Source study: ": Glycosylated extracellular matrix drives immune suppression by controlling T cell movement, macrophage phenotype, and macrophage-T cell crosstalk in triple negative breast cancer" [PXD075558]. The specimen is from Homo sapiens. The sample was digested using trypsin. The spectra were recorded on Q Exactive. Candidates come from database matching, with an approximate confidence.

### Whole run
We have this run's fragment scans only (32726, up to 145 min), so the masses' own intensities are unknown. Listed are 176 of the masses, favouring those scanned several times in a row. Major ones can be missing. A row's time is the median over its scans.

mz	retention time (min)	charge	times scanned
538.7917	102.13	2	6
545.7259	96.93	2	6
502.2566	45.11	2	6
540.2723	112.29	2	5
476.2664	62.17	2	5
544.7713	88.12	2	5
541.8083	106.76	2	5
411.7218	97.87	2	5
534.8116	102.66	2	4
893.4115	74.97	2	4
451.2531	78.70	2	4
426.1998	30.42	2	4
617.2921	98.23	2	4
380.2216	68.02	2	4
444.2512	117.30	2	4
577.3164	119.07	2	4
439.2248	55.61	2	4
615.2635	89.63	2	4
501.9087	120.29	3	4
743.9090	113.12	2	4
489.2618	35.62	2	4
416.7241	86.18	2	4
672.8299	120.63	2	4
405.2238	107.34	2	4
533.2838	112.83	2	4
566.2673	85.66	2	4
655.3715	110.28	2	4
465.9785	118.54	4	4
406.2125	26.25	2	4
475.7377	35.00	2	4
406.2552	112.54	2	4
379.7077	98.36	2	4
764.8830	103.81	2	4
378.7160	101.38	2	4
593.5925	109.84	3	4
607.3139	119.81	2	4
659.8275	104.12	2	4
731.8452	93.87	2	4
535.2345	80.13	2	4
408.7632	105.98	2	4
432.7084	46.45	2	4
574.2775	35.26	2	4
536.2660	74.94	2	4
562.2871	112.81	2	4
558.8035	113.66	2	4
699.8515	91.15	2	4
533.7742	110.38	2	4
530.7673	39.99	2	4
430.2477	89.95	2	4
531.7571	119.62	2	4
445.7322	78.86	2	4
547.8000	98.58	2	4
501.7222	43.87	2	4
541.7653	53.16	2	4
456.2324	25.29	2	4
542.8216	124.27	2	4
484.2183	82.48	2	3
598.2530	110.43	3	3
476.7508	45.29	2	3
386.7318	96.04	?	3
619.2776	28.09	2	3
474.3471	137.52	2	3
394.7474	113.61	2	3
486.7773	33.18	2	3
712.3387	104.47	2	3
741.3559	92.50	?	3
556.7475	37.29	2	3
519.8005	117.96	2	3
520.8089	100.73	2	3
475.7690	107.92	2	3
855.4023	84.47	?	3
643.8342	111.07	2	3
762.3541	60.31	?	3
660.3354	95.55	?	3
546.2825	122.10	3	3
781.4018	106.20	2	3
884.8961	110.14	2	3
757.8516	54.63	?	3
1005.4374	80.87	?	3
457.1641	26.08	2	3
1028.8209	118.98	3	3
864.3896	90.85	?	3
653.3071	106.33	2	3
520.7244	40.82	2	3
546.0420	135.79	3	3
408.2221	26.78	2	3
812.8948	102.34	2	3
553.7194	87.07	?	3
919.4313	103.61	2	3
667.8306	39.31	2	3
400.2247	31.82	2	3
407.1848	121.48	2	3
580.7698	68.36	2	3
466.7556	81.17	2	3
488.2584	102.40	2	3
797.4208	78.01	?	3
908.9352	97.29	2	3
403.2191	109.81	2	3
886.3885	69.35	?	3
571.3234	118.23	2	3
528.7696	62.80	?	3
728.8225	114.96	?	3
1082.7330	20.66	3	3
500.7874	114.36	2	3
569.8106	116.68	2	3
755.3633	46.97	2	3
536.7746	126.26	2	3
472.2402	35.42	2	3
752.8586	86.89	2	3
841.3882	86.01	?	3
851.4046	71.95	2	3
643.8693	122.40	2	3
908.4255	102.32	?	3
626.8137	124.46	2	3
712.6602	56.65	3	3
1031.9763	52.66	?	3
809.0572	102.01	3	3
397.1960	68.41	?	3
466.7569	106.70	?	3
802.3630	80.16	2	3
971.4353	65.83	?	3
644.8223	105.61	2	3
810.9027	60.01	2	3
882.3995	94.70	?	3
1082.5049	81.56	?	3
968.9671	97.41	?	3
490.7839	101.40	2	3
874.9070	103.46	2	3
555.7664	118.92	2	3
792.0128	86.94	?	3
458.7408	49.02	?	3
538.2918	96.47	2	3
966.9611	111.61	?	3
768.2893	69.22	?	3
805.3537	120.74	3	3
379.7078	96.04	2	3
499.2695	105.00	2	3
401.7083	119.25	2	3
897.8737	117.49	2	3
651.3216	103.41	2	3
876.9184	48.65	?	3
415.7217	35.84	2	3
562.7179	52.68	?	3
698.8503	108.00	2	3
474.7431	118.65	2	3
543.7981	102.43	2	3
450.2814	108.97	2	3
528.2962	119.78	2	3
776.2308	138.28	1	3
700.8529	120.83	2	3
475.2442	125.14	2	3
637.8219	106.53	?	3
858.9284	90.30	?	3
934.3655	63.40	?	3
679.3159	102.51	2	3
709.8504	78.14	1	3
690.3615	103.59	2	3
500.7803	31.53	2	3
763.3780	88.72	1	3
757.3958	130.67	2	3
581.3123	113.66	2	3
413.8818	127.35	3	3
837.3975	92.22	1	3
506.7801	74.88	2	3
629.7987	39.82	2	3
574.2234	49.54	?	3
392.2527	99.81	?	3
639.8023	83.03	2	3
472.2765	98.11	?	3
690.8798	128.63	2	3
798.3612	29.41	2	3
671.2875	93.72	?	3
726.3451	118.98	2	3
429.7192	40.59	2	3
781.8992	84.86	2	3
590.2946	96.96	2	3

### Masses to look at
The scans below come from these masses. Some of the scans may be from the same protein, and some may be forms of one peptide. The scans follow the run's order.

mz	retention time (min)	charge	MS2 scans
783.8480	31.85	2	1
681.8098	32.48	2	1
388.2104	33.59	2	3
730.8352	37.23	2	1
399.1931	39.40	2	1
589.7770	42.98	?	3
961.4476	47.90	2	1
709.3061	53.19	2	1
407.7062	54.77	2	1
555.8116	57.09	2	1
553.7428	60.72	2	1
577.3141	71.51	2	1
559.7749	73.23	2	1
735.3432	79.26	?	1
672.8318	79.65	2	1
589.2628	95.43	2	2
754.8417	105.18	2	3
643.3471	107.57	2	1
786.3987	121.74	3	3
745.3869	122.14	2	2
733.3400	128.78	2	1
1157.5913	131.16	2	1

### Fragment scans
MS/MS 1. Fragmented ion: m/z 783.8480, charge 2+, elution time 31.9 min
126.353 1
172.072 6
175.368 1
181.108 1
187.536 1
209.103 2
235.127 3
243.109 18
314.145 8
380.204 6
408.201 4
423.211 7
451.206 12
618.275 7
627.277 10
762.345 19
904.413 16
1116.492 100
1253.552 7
Likeliest peptide: [Carbamyl]-GAAAHPDSEEQQQR - possible, 40%; or anything else - possible, 60%
Explained peaks:
mz,ion
1116.49,y9
243.11,b3
904.41,y7
451.21,b5
627.28,y10(2+)
314.15,b4
423.21,a5
618.28,y10-H2O(2+)
1253.55,y10
172.07,b2
209.10,internal AH
181.11,internal AH-CO

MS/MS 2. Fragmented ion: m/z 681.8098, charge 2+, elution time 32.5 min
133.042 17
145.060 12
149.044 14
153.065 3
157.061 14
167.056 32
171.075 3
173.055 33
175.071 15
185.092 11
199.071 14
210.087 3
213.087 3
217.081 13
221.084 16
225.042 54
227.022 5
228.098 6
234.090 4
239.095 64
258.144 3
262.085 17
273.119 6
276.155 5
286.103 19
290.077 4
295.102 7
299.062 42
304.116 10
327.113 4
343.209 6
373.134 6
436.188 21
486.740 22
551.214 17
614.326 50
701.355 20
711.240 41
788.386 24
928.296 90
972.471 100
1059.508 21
Likeliest peptide: SSESPSSSPSSPAR - confident, 99%
Explained peaks:
mz,ion
972.47,y10
614.33,y6
788.39,y8
486.74,y10(2+)
1059.51,y11
701.36,y7
286.10,b3-H2O
175.07,b2
157.06,b2-H2O
304.12,b3
343.21,y3
373.13,b4-H2O

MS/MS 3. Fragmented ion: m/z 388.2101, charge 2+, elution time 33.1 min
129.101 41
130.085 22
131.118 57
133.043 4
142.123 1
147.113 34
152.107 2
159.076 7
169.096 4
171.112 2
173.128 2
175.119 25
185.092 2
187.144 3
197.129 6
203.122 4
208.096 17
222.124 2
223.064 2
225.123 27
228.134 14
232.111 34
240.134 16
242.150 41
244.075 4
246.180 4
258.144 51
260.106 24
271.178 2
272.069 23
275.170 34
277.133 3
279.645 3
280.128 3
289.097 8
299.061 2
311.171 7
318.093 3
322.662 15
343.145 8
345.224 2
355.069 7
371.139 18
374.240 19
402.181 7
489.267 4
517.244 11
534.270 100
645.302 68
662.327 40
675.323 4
Likeliest peptide: AVAC[Carbamidomethyl]NIK - likely, 70%; or anything else - unlikely, 30%
Explained peaks:
mz,ion
534.27,y4
242.15,b3
129.10,y1-H2O
147.11,y1
130.09,y1-NH3
374.24,y3
517.24,y4-NH3
402.18,b4
133.04,C(cam) immonium
171.11,b2

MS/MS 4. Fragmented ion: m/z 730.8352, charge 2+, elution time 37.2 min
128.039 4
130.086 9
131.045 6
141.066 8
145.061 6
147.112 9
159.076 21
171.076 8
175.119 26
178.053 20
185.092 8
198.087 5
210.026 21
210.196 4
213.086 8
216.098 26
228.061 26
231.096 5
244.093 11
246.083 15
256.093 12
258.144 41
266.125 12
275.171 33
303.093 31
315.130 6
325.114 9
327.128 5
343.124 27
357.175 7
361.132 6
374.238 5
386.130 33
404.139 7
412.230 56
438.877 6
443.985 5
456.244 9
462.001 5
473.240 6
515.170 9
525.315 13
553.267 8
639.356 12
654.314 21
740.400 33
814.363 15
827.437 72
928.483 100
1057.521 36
Likeliest peptide: [Carbamyl]-SDGTETSTNLHQK - probable, 90%
Explained peaks:
mz,ion
928.48,y8
827.44,y7
412.23,y3
258.14,y2-NH3
1057.52,y9
275.17,y2
740.40,y6
386.13,b4-H2O
303.09,b3
216.10,internal TN
228.06,b2-H2O
159.08,internal GT
525.32,y4
266.13,internal HQ
639.36,y5
130.09,y1-NH3
147.11,y1
515.17,b5-H2O
213.09,internal TE-H2O
141.07,internal GT-H2O
404.14,b4
131.05,b1
231.10,internal TE
198.09,internal TN-H2O

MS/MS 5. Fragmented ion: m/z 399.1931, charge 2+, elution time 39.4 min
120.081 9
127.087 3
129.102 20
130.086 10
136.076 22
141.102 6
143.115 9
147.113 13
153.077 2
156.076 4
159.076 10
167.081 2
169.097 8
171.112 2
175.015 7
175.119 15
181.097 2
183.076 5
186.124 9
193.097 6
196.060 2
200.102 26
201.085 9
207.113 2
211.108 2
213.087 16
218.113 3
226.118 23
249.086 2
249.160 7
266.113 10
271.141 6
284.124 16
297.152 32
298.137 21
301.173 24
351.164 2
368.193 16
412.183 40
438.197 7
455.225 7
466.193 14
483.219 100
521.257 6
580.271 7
Likeliest peptide: DPAQAPQA - confident, 99%
Explained peaks:
mz,ion
483.22,b5
412.18,b4
200.10,y2-H2O
226.12,internal PQ
298.14,y3-NH3
368.19,y4-H2O
284.12,b3
213.09,b2
466.19,b5-NH3
266.11,b3-H2O
201.09,y2-NH3
169.10,internal PA
580.27,b6
455.23,a5
271.14,internal AQA
141.10,internal PA-CO
218.11,y2

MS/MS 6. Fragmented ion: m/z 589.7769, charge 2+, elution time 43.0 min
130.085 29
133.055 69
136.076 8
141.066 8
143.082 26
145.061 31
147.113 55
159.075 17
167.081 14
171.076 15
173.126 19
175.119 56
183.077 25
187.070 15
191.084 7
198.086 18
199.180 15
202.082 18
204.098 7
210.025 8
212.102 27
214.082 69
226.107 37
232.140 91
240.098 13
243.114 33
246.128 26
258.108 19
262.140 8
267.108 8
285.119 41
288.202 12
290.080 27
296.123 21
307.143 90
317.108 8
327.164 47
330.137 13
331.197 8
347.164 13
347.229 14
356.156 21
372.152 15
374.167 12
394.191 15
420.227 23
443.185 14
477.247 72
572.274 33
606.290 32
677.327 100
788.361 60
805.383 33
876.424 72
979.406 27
Likeliest peptide: SGSAAQAEGLC[Carbamidomethyl]K - confident, 99%
Explained peaks:
mz,ion
677.33,y6
307.14,y2
477.25,y4
876.42,y8
214.08,b3-H2O
788.36,y7-NH3
147.11,y1
285.12,b4-H2O
805.38,y7
606.29,y5
145.06,b2
130.09,y1-NH3
143.08,internal AA
420.23,y3
356.16,b5-H2O
258.11,internal AEG
159.08,internal SA
187.07,internal EG
394.19,y7-H2O(2+)
240.10,internal AEG-H2O
374.17,b5
141.07,internal SA-H2O
204.10,a3

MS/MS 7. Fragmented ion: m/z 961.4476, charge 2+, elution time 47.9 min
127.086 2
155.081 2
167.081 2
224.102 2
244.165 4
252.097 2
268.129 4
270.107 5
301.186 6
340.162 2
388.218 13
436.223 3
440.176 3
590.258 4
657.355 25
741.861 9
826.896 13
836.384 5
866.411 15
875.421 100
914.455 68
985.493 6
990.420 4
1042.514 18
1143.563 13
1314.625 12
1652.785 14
Likeliest peptide: DGPP[Oxidation]GPAGNTGAP[Oxidation]GSP[Oxidation]GVSGPK - likely, 75%; or anything else - unlikely, 25%
Explained peaks:
mz,ion
875.42,y20(2+)
914.46,y10
657.36,y7
1042.51,y12
866.41,y20-H2O(2+)
1652.79,y19
1143.56,y13
388.22,y4
826.90,y19(2+)
1314.63,y15
741.86,y17(2+)
301.19,y3
985.49,y11
270.11,b3
990.42,b12-H2O
244.17,y2
590.26,b7-H2O
268.13,internal GPP[Oxidation]
440.18,b5
127.09,internal GP-CO
340.16,internal PAGN
252.10,b3-H2O
155.08,internal GP

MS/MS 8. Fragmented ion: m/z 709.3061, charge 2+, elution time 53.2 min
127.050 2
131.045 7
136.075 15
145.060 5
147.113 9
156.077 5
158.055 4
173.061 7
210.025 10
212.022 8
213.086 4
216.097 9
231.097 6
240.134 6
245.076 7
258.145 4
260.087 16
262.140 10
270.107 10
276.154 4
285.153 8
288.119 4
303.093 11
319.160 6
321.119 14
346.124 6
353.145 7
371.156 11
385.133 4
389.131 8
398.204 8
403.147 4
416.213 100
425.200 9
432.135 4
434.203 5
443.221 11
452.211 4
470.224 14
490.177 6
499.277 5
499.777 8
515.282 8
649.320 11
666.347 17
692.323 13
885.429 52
Likeliest peptide: [Carbamyl]-SGDETPGSEVPGDK - likely, 65%; or anything else - unlikely, 35%
Explained peaks:
mz,ion
416.21,y4
885.43,y9
470.22,internal PGSEV
371.16,internal PGSE
443.22,y9(2+)
303.09,b3
262.14,y2
270.11,internal PGD
147.11,y1
398.20,y4-H2O
515.28,y5
245.08,internal DE
131.05,b1
231.10,internal ET
319.16,y3
346.12,internal DET
145.06,internal GS
213.09,internal ET-H2O
432.14,b4
403.15,internal GDET
127.05,internal GS-H2O

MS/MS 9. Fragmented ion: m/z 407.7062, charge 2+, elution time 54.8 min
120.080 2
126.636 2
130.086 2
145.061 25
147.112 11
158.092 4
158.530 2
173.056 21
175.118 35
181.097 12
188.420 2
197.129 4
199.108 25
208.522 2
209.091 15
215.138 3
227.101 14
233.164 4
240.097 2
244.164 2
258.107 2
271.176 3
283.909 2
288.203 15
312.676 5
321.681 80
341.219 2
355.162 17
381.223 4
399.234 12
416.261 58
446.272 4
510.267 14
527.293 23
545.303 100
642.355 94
Likeliest peptide: DGPEQLR - confident, 99%
Explained peaks:
mz,ion
545.30,y4
642.36,y5
321.68,y5(2+)
416.26,y3
175.12,y1
145.06,a2
199.11,internal PE-CO
527.29,y4-H2O
173.06,b2
355.16,internal PEQ
288.20,y2
209.09,internal PE-H2O
227.10,internal PE
399.23,y3-NH3
312.68,y5-H2O(2+)
158.09,y1-NH3
271.18,y2-NH3
240.10,internal EQ-H2O
258.11,internal EQ

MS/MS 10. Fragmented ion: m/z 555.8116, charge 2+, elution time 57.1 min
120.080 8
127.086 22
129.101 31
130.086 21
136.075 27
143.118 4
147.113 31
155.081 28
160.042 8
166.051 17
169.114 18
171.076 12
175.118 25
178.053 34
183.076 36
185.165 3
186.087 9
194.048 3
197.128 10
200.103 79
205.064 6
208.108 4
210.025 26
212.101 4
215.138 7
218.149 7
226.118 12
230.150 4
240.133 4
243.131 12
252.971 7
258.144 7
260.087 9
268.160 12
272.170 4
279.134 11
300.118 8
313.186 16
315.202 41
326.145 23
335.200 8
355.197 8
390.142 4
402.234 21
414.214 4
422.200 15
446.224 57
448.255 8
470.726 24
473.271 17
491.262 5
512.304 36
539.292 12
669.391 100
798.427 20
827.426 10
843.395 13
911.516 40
Likeliest peptide: AQLEPVASPAK - confident, 99%
Explained peaks:
mz,ion
669.39,y7
200.10,b2
315.20,y3
911.52,y9
183.08,b2-NH3
147.11,y1
129.10,y1-H2O
402.23,y4
130.09,y1-NH3
798.43,y8
473.27,y5
313.19,b3
197.13,internal PV
355.20,internal PVAS
335.20,y7(2+)
258.14,internal VAS
218.15,y2
240.13,internal VAS-H2O

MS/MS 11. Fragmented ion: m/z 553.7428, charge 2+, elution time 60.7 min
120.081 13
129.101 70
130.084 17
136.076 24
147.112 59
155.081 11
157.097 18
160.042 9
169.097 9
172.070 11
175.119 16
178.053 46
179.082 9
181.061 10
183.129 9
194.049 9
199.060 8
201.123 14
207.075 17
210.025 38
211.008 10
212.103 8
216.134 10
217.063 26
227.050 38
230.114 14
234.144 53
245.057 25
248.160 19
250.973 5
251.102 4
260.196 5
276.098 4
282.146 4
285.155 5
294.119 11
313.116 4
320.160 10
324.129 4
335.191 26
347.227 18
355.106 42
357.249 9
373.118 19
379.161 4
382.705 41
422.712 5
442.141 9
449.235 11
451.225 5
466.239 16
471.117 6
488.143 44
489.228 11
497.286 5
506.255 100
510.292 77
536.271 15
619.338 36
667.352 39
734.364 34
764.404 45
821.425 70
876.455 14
Likeliest peptide: C[Pyro-carbamidomethyl]TQDLGNSTK - likely, 75%; or anything else - unlikely, 25%
Explained peaks:
mz,ion
506.26,y5
129.10,y1-H2O
147.11,y1
488.14,b4
355.11,b3-H2O
227.05,b2-H2O
619.34,y6
734.36,y7
217.06,a2
335.19,y3
245.06,b2
373.12,b3
248.16,y2
130.08,y1-NH3
489.23,y5-NH3
449.24,y4
471.12,b4-NH3
422.71,y8-H2O(2+)
285.16,internal LGN

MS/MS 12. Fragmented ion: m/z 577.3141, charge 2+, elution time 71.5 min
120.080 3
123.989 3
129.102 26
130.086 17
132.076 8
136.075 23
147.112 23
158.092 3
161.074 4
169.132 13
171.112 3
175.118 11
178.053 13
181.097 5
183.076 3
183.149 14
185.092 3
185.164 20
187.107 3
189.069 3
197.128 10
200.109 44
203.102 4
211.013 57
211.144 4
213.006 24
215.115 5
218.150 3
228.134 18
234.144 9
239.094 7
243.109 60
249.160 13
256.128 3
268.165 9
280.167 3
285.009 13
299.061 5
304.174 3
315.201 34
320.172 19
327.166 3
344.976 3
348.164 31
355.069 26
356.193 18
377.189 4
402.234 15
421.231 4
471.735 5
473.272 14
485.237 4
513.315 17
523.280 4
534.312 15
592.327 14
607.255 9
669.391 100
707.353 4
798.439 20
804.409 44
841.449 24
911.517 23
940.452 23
Relative to scan 10, this peptide measures about 43.01 Da heavier. Recurring here: that scan's y1, y2, y3, y4, y5, y7, y8 and y9. Moved by the same mass: scan 10's b2 to 243.11, b3 to 356.19.
Likeliest peptide: [Carbamyl]-AQLEPVASPAK - probable, 90%
Explained peaks:
mz,ion
669.39,y7
243.11,b2
315.20,y3
129.10,y1-H2O
911.52,y9
147.11,y1
798.44,y8
228.13,y5-H2O(2+)
356.19,b3
130.09,y1-NH3
402.23,y4
473.27,y5
268.17,internal PVA
215.12,a2
485.24,b4
327.17,internal ASPA
256.13,internal ASP
218.15,y2

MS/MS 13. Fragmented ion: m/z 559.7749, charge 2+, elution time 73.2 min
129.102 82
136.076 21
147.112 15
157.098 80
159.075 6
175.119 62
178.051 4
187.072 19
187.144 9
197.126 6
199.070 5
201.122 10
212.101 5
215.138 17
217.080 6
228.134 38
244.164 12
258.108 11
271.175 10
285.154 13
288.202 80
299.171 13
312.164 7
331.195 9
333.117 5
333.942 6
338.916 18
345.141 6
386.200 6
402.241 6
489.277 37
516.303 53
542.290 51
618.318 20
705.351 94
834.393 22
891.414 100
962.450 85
Likeliest peptide: [Carbamyl]-LAGESESNLR - probable, 90%
Explained peaks:
mz,ion
891.41,y8
705.35,y6
962.45,y9
129.10,a1
157.10,b1
288.20,y2
175.12,y1
228.13,b2
489.28,y4
834.39,y7
618.32,y5
187.07,internal GE
285.15,b3
258.11,internal AGE
271.18,y2-NH3
217.08,internal ES
402.24,y3
159.08,internal GE-CO
345.14,internal AGES
199.07,internal ES-H2O

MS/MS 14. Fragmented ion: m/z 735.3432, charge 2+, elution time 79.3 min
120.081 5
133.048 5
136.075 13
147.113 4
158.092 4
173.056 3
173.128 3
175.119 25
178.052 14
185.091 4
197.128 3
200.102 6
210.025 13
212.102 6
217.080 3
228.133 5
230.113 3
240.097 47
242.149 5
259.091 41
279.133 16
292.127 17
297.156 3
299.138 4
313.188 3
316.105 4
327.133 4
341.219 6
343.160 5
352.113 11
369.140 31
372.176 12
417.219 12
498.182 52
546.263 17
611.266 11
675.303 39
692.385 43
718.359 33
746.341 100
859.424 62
Likeliest peptide: [Gln->pyro-Glu]-QQEELLAEENQR - confident, 99%
Explained peaks:
mz,ion
746.34,y6
859.42,y7
498.18,b4
240.10,b2
259.09,internal EE
675.30,y5
369.14,b3
175.12,y1
546.26,y4
417.22,y3
372.18,internal EEL
611.27,b5
352.11,b3-NH3
212.10,a2
158.09,y1-NH3

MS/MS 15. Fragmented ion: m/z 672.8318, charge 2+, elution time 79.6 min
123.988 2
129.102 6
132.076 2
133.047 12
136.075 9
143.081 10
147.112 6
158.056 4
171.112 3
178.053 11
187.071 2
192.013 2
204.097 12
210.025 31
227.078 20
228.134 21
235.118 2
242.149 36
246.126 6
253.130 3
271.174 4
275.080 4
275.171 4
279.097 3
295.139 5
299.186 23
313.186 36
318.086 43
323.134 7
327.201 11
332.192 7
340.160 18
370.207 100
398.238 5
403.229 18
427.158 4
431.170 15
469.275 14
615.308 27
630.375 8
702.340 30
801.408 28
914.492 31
Likeliest peptide: [Carbamyl]-NC[Carbamidomethyl]IIVSPDAGGAK - probable, 90%
Explained peaks:
mz,ion
318.09,b2
914.49,y10
702.34,y8
801.41,y9
615.31,y7
403.23,y5
431.17,b3
332.19,y4
129.10,y1-H2O
147.11,y1
158.06,b1
275.17,y3

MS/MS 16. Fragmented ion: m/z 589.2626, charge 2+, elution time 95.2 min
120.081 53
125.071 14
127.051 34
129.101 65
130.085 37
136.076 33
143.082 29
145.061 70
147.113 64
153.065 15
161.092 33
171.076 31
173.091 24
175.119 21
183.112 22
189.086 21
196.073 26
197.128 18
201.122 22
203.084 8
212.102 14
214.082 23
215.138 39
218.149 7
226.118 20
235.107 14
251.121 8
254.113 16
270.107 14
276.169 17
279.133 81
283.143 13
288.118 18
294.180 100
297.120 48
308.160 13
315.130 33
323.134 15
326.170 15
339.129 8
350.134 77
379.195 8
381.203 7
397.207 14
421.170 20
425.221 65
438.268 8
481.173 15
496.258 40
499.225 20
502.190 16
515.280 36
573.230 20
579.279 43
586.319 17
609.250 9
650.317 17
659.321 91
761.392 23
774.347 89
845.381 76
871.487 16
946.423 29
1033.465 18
Likeliest peptide: unidentified

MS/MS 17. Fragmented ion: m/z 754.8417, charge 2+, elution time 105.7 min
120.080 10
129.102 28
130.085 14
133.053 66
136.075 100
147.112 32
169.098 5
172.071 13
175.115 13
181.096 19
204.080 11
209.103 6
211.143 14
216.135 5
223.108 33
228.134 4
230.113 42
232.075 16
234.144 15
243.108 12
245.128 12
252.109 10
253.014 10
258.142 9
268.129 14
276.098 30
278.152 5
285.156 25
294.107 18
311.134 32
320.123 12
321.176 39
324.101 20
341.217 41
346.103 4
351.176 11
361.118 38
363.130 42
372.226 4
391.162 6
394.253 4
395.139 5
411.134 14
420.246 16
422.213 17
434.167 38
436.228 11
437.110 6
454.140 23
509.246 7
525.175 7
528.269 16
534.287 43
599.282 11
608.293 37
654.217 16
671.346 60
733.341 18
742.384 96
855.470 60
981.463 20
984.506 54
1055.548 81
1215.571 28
Likeliest peptide: [Carbamyl]-SYC[Carbamidomethyl]AEIAHNVSSK - probable, 85%; or anything else - unlikely, 15%
Explained peaks:
mz,ion
136.08,Y immonium
742.38,y7
1055.55,y10
671.35,y6
855.47,y8
984.51,y9
534.29,y5
321.18,y3
361.12,internal C[Carbamidomethyl]AE
608.29,y11(2+)
147.11,y1
276.10,b2-H2O
129.10,y1-H2O
1215.57,y11
454.14,b3
324.10,internal YC[Carbamidomethyl]
294.11,b2
422.21,internal AHNV
654.22,b5
232.08,internal C[Carbamidomethyl]A
420.25,y4
234.14,y2
130.09,y1-NH3
436.23,internal IAHN
599.28,y11-H2O(2+)
351.18,internal HNV
204.08,internal C[Carbamidomethyl]A-CO
252.11,internal HN
525.18,b4
209.10,internal AH
216.14,y2-H2O
395.14,internal YC[Carbamidomethyl]A

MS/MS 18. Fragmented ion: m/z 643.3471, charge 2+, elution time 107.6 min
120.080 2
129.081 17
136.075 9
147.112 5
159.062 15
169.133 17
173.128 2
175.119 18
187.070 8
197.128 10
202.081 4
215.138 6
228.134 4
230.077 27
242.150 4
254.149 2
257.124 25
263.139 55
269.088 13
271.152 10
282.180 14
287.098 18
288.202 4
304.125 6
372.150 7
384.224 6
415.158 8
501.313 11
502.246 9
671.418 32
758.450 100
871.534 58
Likeliest peptide: [Carbamyl]-DAGQISGLNVLR - likely, 80%; or anything else - unlikely, 20%
Explained peaks:
mz,ion
758.45,y7
871.53,y8
671.42,y6
230.08,b2
257.12,internal AGQ
287.10,b3
175.12,y1
269.09,b3-H2O
501.31,y4
415.16,b4
384.22,internal GLNV
242.15,internal QI
288.20,y2
202.08,a2
228.13,internal LN

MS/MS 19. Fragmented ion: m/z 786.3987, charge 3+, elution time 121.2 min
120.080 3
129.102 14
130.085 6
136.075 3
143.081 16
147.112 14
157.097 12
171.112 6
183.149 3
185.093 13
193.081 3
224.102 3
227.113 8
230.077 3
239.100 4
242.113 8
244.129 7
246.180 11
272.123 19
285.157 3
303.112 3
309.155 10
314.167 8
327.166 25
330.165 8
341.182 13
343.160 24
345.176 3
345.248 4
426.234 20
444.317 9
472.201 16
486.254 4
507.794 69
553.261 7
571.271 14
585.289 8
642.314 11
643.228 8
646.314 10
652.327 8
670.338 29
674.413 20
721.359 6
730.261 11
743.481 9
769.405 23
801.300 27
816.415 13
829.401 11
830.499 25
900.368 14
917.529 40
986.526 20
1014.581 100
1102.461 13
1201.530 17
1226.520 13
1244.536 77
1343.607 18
Likeliest peptide: [Carbamyl]-VTTVASHTSDSDVPSGVTEVVVK - probable, 85%; or anything else - unlikely, 15%
Explained peaks:
mz,ion
1014.58,y10
1244.54,b12
507.79,y10(2+)
917.53,y9
830.50,y8
327.17,b3-H2O
674.41,y6
426.23,b4-H2O
1343.61,b13
143.08,b1
147.11,y1
129.10,y1-H2O
571.27,internal PSGVTE
341.18,internal VPSG
185.09,internal PS
1226.52,b12-H2O
157.10,internal GV
246.18,y2
444.32,y4
330.17,internal VTE
242.11,internal PSG
244.13,b2
130.09,y1-NH3
171.11,internal VA
721.36,b7-H2O
345.25,y3
224.10,internal PSG-H2O
345.18,b3

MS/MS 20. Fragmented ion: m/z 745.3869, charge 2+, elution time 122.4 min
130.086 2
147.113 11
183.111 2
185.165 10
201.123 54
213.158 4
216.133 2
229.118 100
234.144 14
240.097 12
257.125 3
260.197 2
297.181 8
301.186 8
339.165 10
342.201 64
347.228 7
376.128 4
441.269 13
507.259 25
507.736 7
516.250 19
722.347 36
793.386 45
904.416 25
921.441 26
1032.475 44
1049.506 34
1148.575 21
Likeliest peptide: DLLVQQASQC[Carbamidomethyl]LSK - confident, 99%
Explained peaks:
mz,ion
229.12,b2
342.20,b3
201.12,a2
793.39,y7
1032.48,y9-NH3
722.35,y6
1049.51,y9
921.44,y8
904.42,y8-NH3
507.26,y4
1148.58,y10
516.25,y9-H2O(2+)
234.14,y2
441.27,b4
147.11,y1
185.17,internal LV-CO
347.23,y3
376.13,internal SQC[Carbamidomethyl]
213.16,internal LV
257.13,internal QQ
216.13,y2-H2O
130.09,y1-NH3

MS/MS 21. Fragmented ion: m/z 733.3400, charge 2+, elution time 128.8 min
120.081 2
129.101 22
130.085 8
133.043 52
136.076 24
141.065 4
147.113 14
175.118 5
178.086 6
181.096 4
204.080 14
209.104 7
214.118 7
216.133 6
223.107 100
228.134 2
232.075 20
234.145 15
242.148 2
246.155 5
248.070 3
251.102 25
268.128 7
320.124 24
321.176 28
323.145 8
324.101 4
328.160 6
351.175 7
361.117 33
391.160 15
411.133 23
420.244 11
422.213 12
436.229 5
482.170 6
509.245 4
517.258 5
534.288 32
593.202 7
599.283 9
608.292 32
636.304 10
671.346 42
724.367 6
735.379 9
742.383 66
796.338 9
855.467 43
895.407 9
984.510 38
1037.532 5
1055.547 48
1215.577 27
Relative to scan 17, the neutral mass is about 43.00 Da lighter. Shared peaks include scan 17's y5, y6, y7, y8, y9, y10, y11 and y11(2+). Moved by the same mass: that scan's b2 to 251.10, b3 to 411.13, b4 to 482.17.
Likeliest peptide: SYC[Carbamidomethyl]AEIAHNVSSK - confident, 99%
Explained peaks:
mz,ion
223.11,a2
742.38,y7
133.04,C(cam) immonium
1055.55,y10
855.47,y8
671.35,y6
984.51,y9
361.12,internal C[Carbamidomethyl]AE
534.29,y5
608.29,y11(2+)
321.18,y3
1215.58,y11
251.10,b2
136.08,Y immonium
411.13,b3
129.10,y1-H2O
232.08,internal C[Carbamidomethyl]A
234.15,y2
147.11,y1
204.08,internal C[Carbamidomethyl]A-CO
422.21,internal AHNV
420.24,y4
599.28,y11-H2O(2+)
323.15,internal AHN
130.09,y1-NH3
351.18,internal HNV
593.20,b5-H2O
214.12,internal NV
209.10,internal AH
482.17,b4
216.13,y2-H2O
724.37,y7-H2O
1037.53,y10-H2O
517.26,y5-NH3
436.23,internal IAHN
324.10,internal YC[Carbamidomethyl]

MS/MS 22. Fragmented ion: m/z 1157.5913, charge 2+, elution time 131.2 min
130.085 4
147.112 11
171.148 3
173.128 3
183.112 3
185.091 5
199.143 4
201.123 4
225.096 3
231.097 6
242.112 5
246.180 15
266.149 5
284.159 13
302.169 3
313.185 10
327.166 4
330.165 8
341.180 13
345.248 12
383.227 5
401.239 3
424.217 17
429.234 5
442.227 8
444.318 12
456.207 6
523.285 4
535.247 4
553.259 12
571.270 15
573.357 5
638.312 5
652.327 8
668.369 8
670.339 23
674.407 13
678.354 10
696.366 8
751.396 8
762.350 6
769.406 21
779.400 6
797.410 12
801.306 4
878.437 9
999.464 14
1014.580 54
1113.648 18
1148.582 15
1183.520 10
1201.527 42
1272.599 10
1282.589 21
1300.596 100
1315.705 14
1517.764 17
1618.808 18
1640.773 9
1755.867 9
Against scan 19, the neutral mass is about 43.01 Da lighter. Recurring here: scan 19's y1, y2, y3, y4, y6 and y10. Moved by the same mass: that scan's b2 to 201.12, b3 to 302.17, b12 to 1201.53, b13 to 1300.60.
Likeliest peptide: VTTVASHTSDSDVPSGVTEVVVK - confident, 99%
Explained peaks:
mz,ion
1300.60,b13
1014.58,y10
1201.53,b12
1282.59,b13-H2O
1113.65,y11
1618.81,y16
1517.76,y15
246.18,y2
1148.58,parent-H2O(2+)
571.27,internal PSGVTE
999.46,b10
1315.71,y13
341.18,internal VPSG
284.16,b3-H2O
674.41,y6
345.25,y3
444.32,y4
797.41,b8
147.11,y1
1272.60,a13
1183.52,b12-H2O
678.35,b7-H2O
1640.77,b17
878.44,y17(2+)
1755.87,y17
668.37,a7
442.23,internal PSGVT
696.37,b7
330.17,internal VTE
231.10,internal TE
762.35,b16-H2O(2+)
779.40,b8-H2O
242.11,internal PSG
573.36,y5
383.23,b4-H2O
429.23,internal VTEV
185.09,internal PS
201.12,b2
130.09,y1-NH3
199.14,internal VV
302.17,b3
225.10,internal SH
183.11,b2-H2O
401.24,b4
173.13,a2
171.15,internal VV-CO

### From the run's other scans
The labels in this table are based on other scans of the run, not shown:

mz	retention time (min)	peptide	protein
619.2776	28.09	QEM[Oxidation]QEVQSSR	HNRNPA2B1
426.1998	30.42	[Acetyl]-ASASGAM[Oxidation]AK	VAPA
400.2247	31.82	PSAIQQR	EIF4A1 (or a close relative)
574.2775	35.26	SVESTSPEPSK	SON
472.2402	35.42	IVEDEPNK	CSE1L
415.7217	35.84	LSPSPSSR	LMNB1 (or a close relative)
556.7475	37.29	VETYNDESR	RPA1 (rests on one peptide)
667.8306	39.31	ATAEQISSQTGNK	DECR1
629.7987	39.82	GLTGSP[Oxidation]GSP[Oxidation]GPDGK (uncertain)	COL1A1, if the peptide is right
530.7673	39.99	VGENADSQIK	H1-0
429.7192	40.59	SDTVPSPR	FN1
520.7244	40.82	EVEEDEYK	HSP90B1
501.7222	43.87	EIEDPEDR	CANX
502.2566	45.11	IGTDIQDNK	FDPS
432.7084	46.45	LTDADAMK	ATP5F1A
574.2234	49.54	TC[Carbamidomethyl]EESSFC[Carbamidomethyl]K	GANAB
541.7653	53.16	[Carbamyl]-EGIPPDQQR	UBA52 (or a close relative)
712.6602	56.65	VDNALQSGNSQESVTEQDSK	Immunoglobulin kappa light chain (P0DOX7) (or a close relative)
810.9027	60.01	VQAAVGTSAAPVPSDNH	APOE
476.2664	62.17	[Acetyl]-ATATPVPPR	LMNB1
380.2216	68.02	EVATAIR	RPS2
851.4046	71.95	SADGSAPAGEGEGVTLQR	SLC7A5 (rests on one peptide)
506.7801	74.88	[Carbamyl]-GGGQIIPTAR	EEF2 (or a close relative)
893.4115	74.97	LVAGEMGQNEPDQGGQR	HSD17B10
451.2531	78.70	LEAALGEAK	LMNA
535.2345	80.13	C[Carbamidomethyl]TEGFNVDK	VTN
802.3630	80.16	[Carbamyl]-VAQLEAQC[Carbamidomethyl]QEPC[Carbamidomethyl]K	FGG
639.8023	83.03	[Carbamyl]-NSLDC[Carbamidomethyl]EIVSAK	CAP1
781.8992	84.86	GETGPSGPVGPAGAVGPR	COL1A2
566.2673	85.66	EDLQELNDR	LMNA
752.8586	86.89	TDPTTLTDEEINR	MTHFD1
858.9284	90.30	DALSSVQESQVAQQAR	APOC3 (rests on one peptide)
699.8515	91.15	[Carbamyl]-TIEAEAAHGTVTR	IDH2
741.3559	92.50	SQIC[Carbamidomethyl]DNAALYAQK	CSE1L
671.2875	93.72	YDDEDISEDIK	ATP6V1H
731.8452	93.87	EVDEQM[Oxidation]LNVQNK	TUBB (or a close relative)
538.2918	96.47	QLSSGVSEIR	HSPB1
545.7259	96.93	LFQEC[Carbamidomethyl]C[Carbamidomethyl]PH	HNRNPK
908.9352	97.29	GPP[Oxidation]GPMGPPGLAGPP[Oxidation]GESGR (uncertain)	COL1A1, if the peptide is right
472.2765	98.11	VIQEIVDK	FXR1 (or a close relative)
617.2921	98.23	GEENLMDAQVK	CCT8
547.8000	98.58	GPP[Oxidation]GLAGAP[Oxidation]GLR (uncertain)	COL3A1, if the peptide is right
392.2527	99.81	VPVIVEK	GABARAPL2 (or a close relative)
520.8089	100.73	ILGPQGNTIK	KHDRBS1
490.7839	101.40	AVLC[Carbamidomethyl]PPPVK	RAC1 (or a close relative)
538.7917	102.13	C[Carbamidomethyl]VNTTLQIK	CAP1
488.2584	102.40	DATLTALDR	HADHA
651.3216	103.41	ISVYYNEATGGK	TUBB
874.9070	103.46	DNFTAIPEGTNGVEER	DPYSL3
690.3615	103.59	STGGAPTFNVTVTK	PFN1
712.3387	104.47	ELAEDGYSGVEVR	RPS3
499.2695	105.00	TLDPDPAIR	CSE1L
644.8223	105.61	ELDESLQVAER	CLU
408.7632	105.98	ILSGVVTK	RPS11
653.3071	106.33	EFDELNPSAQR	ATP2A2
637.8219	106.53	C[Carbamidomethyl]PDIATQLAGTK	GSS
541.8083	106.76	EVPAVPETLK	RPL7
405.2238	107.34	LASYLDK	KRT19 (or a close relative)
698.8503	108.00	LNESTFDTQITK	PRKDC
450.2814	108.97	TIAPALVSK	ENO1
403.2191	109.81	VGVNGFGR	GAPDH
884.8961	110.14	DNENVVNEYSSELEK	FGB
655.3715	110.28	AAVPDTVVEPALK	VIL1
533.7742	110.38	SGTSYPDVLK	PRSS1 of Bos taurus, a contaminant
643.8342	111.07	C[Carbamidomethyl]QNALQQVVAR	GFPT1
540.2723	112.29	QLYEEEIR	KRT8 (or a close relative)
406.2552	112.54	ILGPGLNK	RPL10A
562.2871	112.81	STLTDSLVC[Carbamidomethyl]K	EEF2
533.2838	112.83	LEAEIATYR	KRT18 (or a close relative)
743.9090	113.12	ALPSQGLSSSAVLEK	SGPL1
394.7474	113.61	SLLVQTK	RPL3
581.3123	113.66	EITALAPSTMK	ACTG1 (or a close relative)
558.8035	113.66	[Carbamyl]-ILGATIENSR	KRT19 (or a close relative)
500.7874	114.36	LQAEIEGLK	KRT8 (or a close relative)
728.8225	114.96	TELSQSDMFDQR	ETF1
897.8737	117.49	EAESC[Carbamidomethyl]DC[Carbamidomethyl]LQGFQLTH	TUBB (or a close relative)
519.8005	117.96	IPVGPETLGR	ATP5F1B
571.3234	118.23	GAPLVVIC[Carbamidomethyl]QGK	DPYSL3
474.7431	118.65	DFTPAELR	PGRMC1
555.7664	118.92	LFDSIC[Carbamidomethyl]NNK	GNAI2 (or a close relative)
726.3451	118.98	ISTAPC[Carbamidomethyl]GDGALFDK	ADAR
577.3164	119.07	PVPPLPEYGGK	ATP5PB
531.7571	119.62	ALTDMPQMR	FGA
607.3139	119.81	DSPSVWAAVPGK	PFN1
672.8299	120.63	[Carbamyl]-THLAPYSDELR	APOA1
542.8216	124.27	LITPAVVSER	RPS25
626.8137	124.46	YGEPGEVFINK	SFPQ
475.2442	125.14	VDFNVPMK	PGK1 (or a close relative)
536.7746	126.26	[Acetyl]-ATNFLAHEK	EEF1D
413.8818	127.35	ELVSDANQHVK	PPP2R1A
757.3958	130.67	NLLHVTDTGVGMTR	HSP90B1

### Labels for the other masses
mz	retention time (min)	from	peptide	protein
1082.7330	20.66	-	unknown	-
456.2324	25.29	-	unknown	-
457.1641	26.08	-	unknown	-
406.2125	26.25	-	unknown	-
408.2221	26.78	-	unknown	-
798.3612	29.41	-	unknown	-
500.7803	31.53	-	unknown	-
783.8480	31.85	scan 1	[Carbamyl]-GAAAHPDSEEQQQR (only a guess)	TLN1, if the peptide is right
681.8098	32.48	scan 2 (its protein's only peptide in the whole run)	SSESPSSSPSSPAR	DOP1B (rests on one peptide)
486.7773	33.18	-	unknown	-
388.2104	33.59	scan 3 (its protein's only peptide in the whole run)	AVAC[Carbamidomethyl]NIK (uncertain)	AKAP17A, if the peptide is right (rests on one peptide)
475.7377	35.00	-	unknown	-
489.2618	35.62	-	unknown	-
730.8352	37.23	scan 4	[Carbamyl]-SDGTETSTNLHQK	PREP
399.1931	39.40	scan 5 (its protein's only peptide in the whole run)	DPAQAPQA	CPNE1 (rests on one peptide)
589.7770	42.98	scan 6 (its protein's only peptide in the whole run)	SGSAAQAEGLC[Carbamidomethyl]K	ALG3 (rests on one peptide)
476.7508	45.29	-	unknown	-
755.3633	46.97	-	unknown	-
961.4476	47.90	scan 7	DGPP[Oxidation]GPAGNTGAP[Oxidation]GSP[Oxidation]GVSGPK (uncertain)	COL3A1, if the peptide is right
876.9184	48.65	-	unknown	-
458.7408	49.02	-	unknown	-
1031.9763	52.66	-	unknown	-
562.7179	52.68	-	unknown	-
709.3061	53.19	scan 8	[Carbamyl]-SGDETPGSEVPGDK (uncertain)	HNRNPUL2, if the peptide is right
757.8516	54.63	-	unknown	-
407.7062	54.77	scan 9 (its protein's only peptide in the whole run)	DGPEQLR	KLK15 (rests on one peptide)
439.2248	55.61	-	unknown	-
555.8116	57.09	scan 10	AQLEPVASPAK	PLEC
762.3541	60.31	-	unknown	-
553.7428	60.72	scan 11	C[Pyro-carbamidomethyl]TQDLGNSTK (uncertain)	TLN1, if the peptide is right
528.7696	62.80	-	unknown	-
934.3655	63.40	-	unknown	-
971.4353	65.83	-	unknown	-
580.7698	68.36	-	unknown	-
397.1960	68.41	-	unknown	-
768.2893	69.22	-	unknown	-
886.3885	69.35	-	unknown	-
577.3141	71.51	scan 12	[Carbamyl]-AQLEPVASPAK	PLEC
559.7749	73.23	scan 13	[Carbamyl]-LAGESESNLR	VCP
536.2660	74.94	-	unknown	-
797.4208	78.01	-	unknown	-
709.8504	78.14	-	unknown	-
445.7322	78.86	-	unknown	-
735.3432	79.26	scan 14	[Gln->pyro-Glu]-QQEELLAEENQR	PLEC
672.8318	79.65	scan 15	[Carbamyl]-NC[Carbamidomethyl]IIVSPDAGGAK	PRPS2 (or a close relative)
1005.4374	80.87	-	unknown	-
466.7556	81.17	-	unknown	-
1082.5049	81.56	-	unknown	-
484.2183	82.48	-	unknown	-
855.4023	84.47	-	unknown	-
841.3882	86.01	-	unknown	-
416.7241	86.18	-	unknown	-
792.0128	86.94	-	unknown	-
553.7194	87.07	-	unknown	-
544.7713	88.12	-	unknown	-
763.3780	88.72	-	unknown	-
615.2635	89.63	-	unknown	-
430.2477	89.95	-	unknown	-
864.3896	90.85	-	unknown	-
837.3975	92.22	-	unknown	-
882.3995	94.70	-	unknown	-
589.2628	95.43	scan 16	unknown	-
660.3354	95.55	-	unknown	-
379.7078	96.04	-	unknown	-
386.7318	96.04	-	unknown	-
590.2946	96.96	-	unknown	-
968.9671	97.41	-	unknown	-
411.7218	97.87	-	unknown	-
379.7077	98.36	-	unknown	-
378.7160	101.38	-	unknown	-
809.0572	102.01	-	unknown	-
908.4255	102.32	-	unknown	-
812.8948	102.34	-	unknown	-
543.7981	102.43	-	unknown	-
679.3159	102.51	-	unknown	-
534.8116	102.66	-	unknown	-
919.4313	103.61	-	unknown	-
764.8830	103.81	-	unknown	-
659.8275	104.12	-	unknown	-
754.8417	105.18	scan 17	[Carbamyl]-SYC[Carbamidomethyl]AEIAHNVSSK	RPL32
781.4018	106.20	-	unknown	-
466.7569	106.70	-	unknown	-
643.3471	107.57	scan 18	[Carbamyl]-DAGQISGLNVLR (uncertain)	HSPA9, if the peptide is right
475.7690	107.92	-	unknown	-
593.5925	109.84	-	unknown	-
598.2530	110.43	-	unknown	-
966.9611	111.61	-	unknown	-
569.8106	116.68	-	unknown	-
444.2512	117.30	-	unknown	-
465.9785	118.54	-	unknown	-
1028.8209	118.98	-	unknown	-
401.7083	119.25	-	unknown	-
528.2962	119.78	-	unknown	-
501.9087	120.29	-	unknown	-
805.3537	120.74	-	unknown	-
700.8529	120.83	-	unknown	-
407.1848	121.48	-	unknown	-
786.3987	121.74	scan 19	[Carbamyl]-VTTVASHTSDSDVPSGVTEVVVK	CLU
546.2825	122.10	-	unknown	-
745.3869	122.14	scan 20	DLLVQQASQC[Carbamidomethyl]LSK	HNRNPUL2
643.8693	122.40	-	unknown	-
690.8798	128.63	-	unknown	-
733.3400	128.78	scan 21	SYC[Carbamidomethyl]AEIAHNVSSK	RPL32
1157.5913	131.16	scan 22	VTTVASHTSDSDVPSGVTEVVVK	CLU
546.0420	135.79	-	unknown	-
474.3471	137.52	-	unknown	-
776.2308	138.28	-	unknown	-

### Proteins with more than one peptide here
- Scans 10, 12 and 14: 2 peptides of Plectin (PLEC, Q15149). These scans cover residues 1428-1438 and 2719-2730 of its 4684 residues.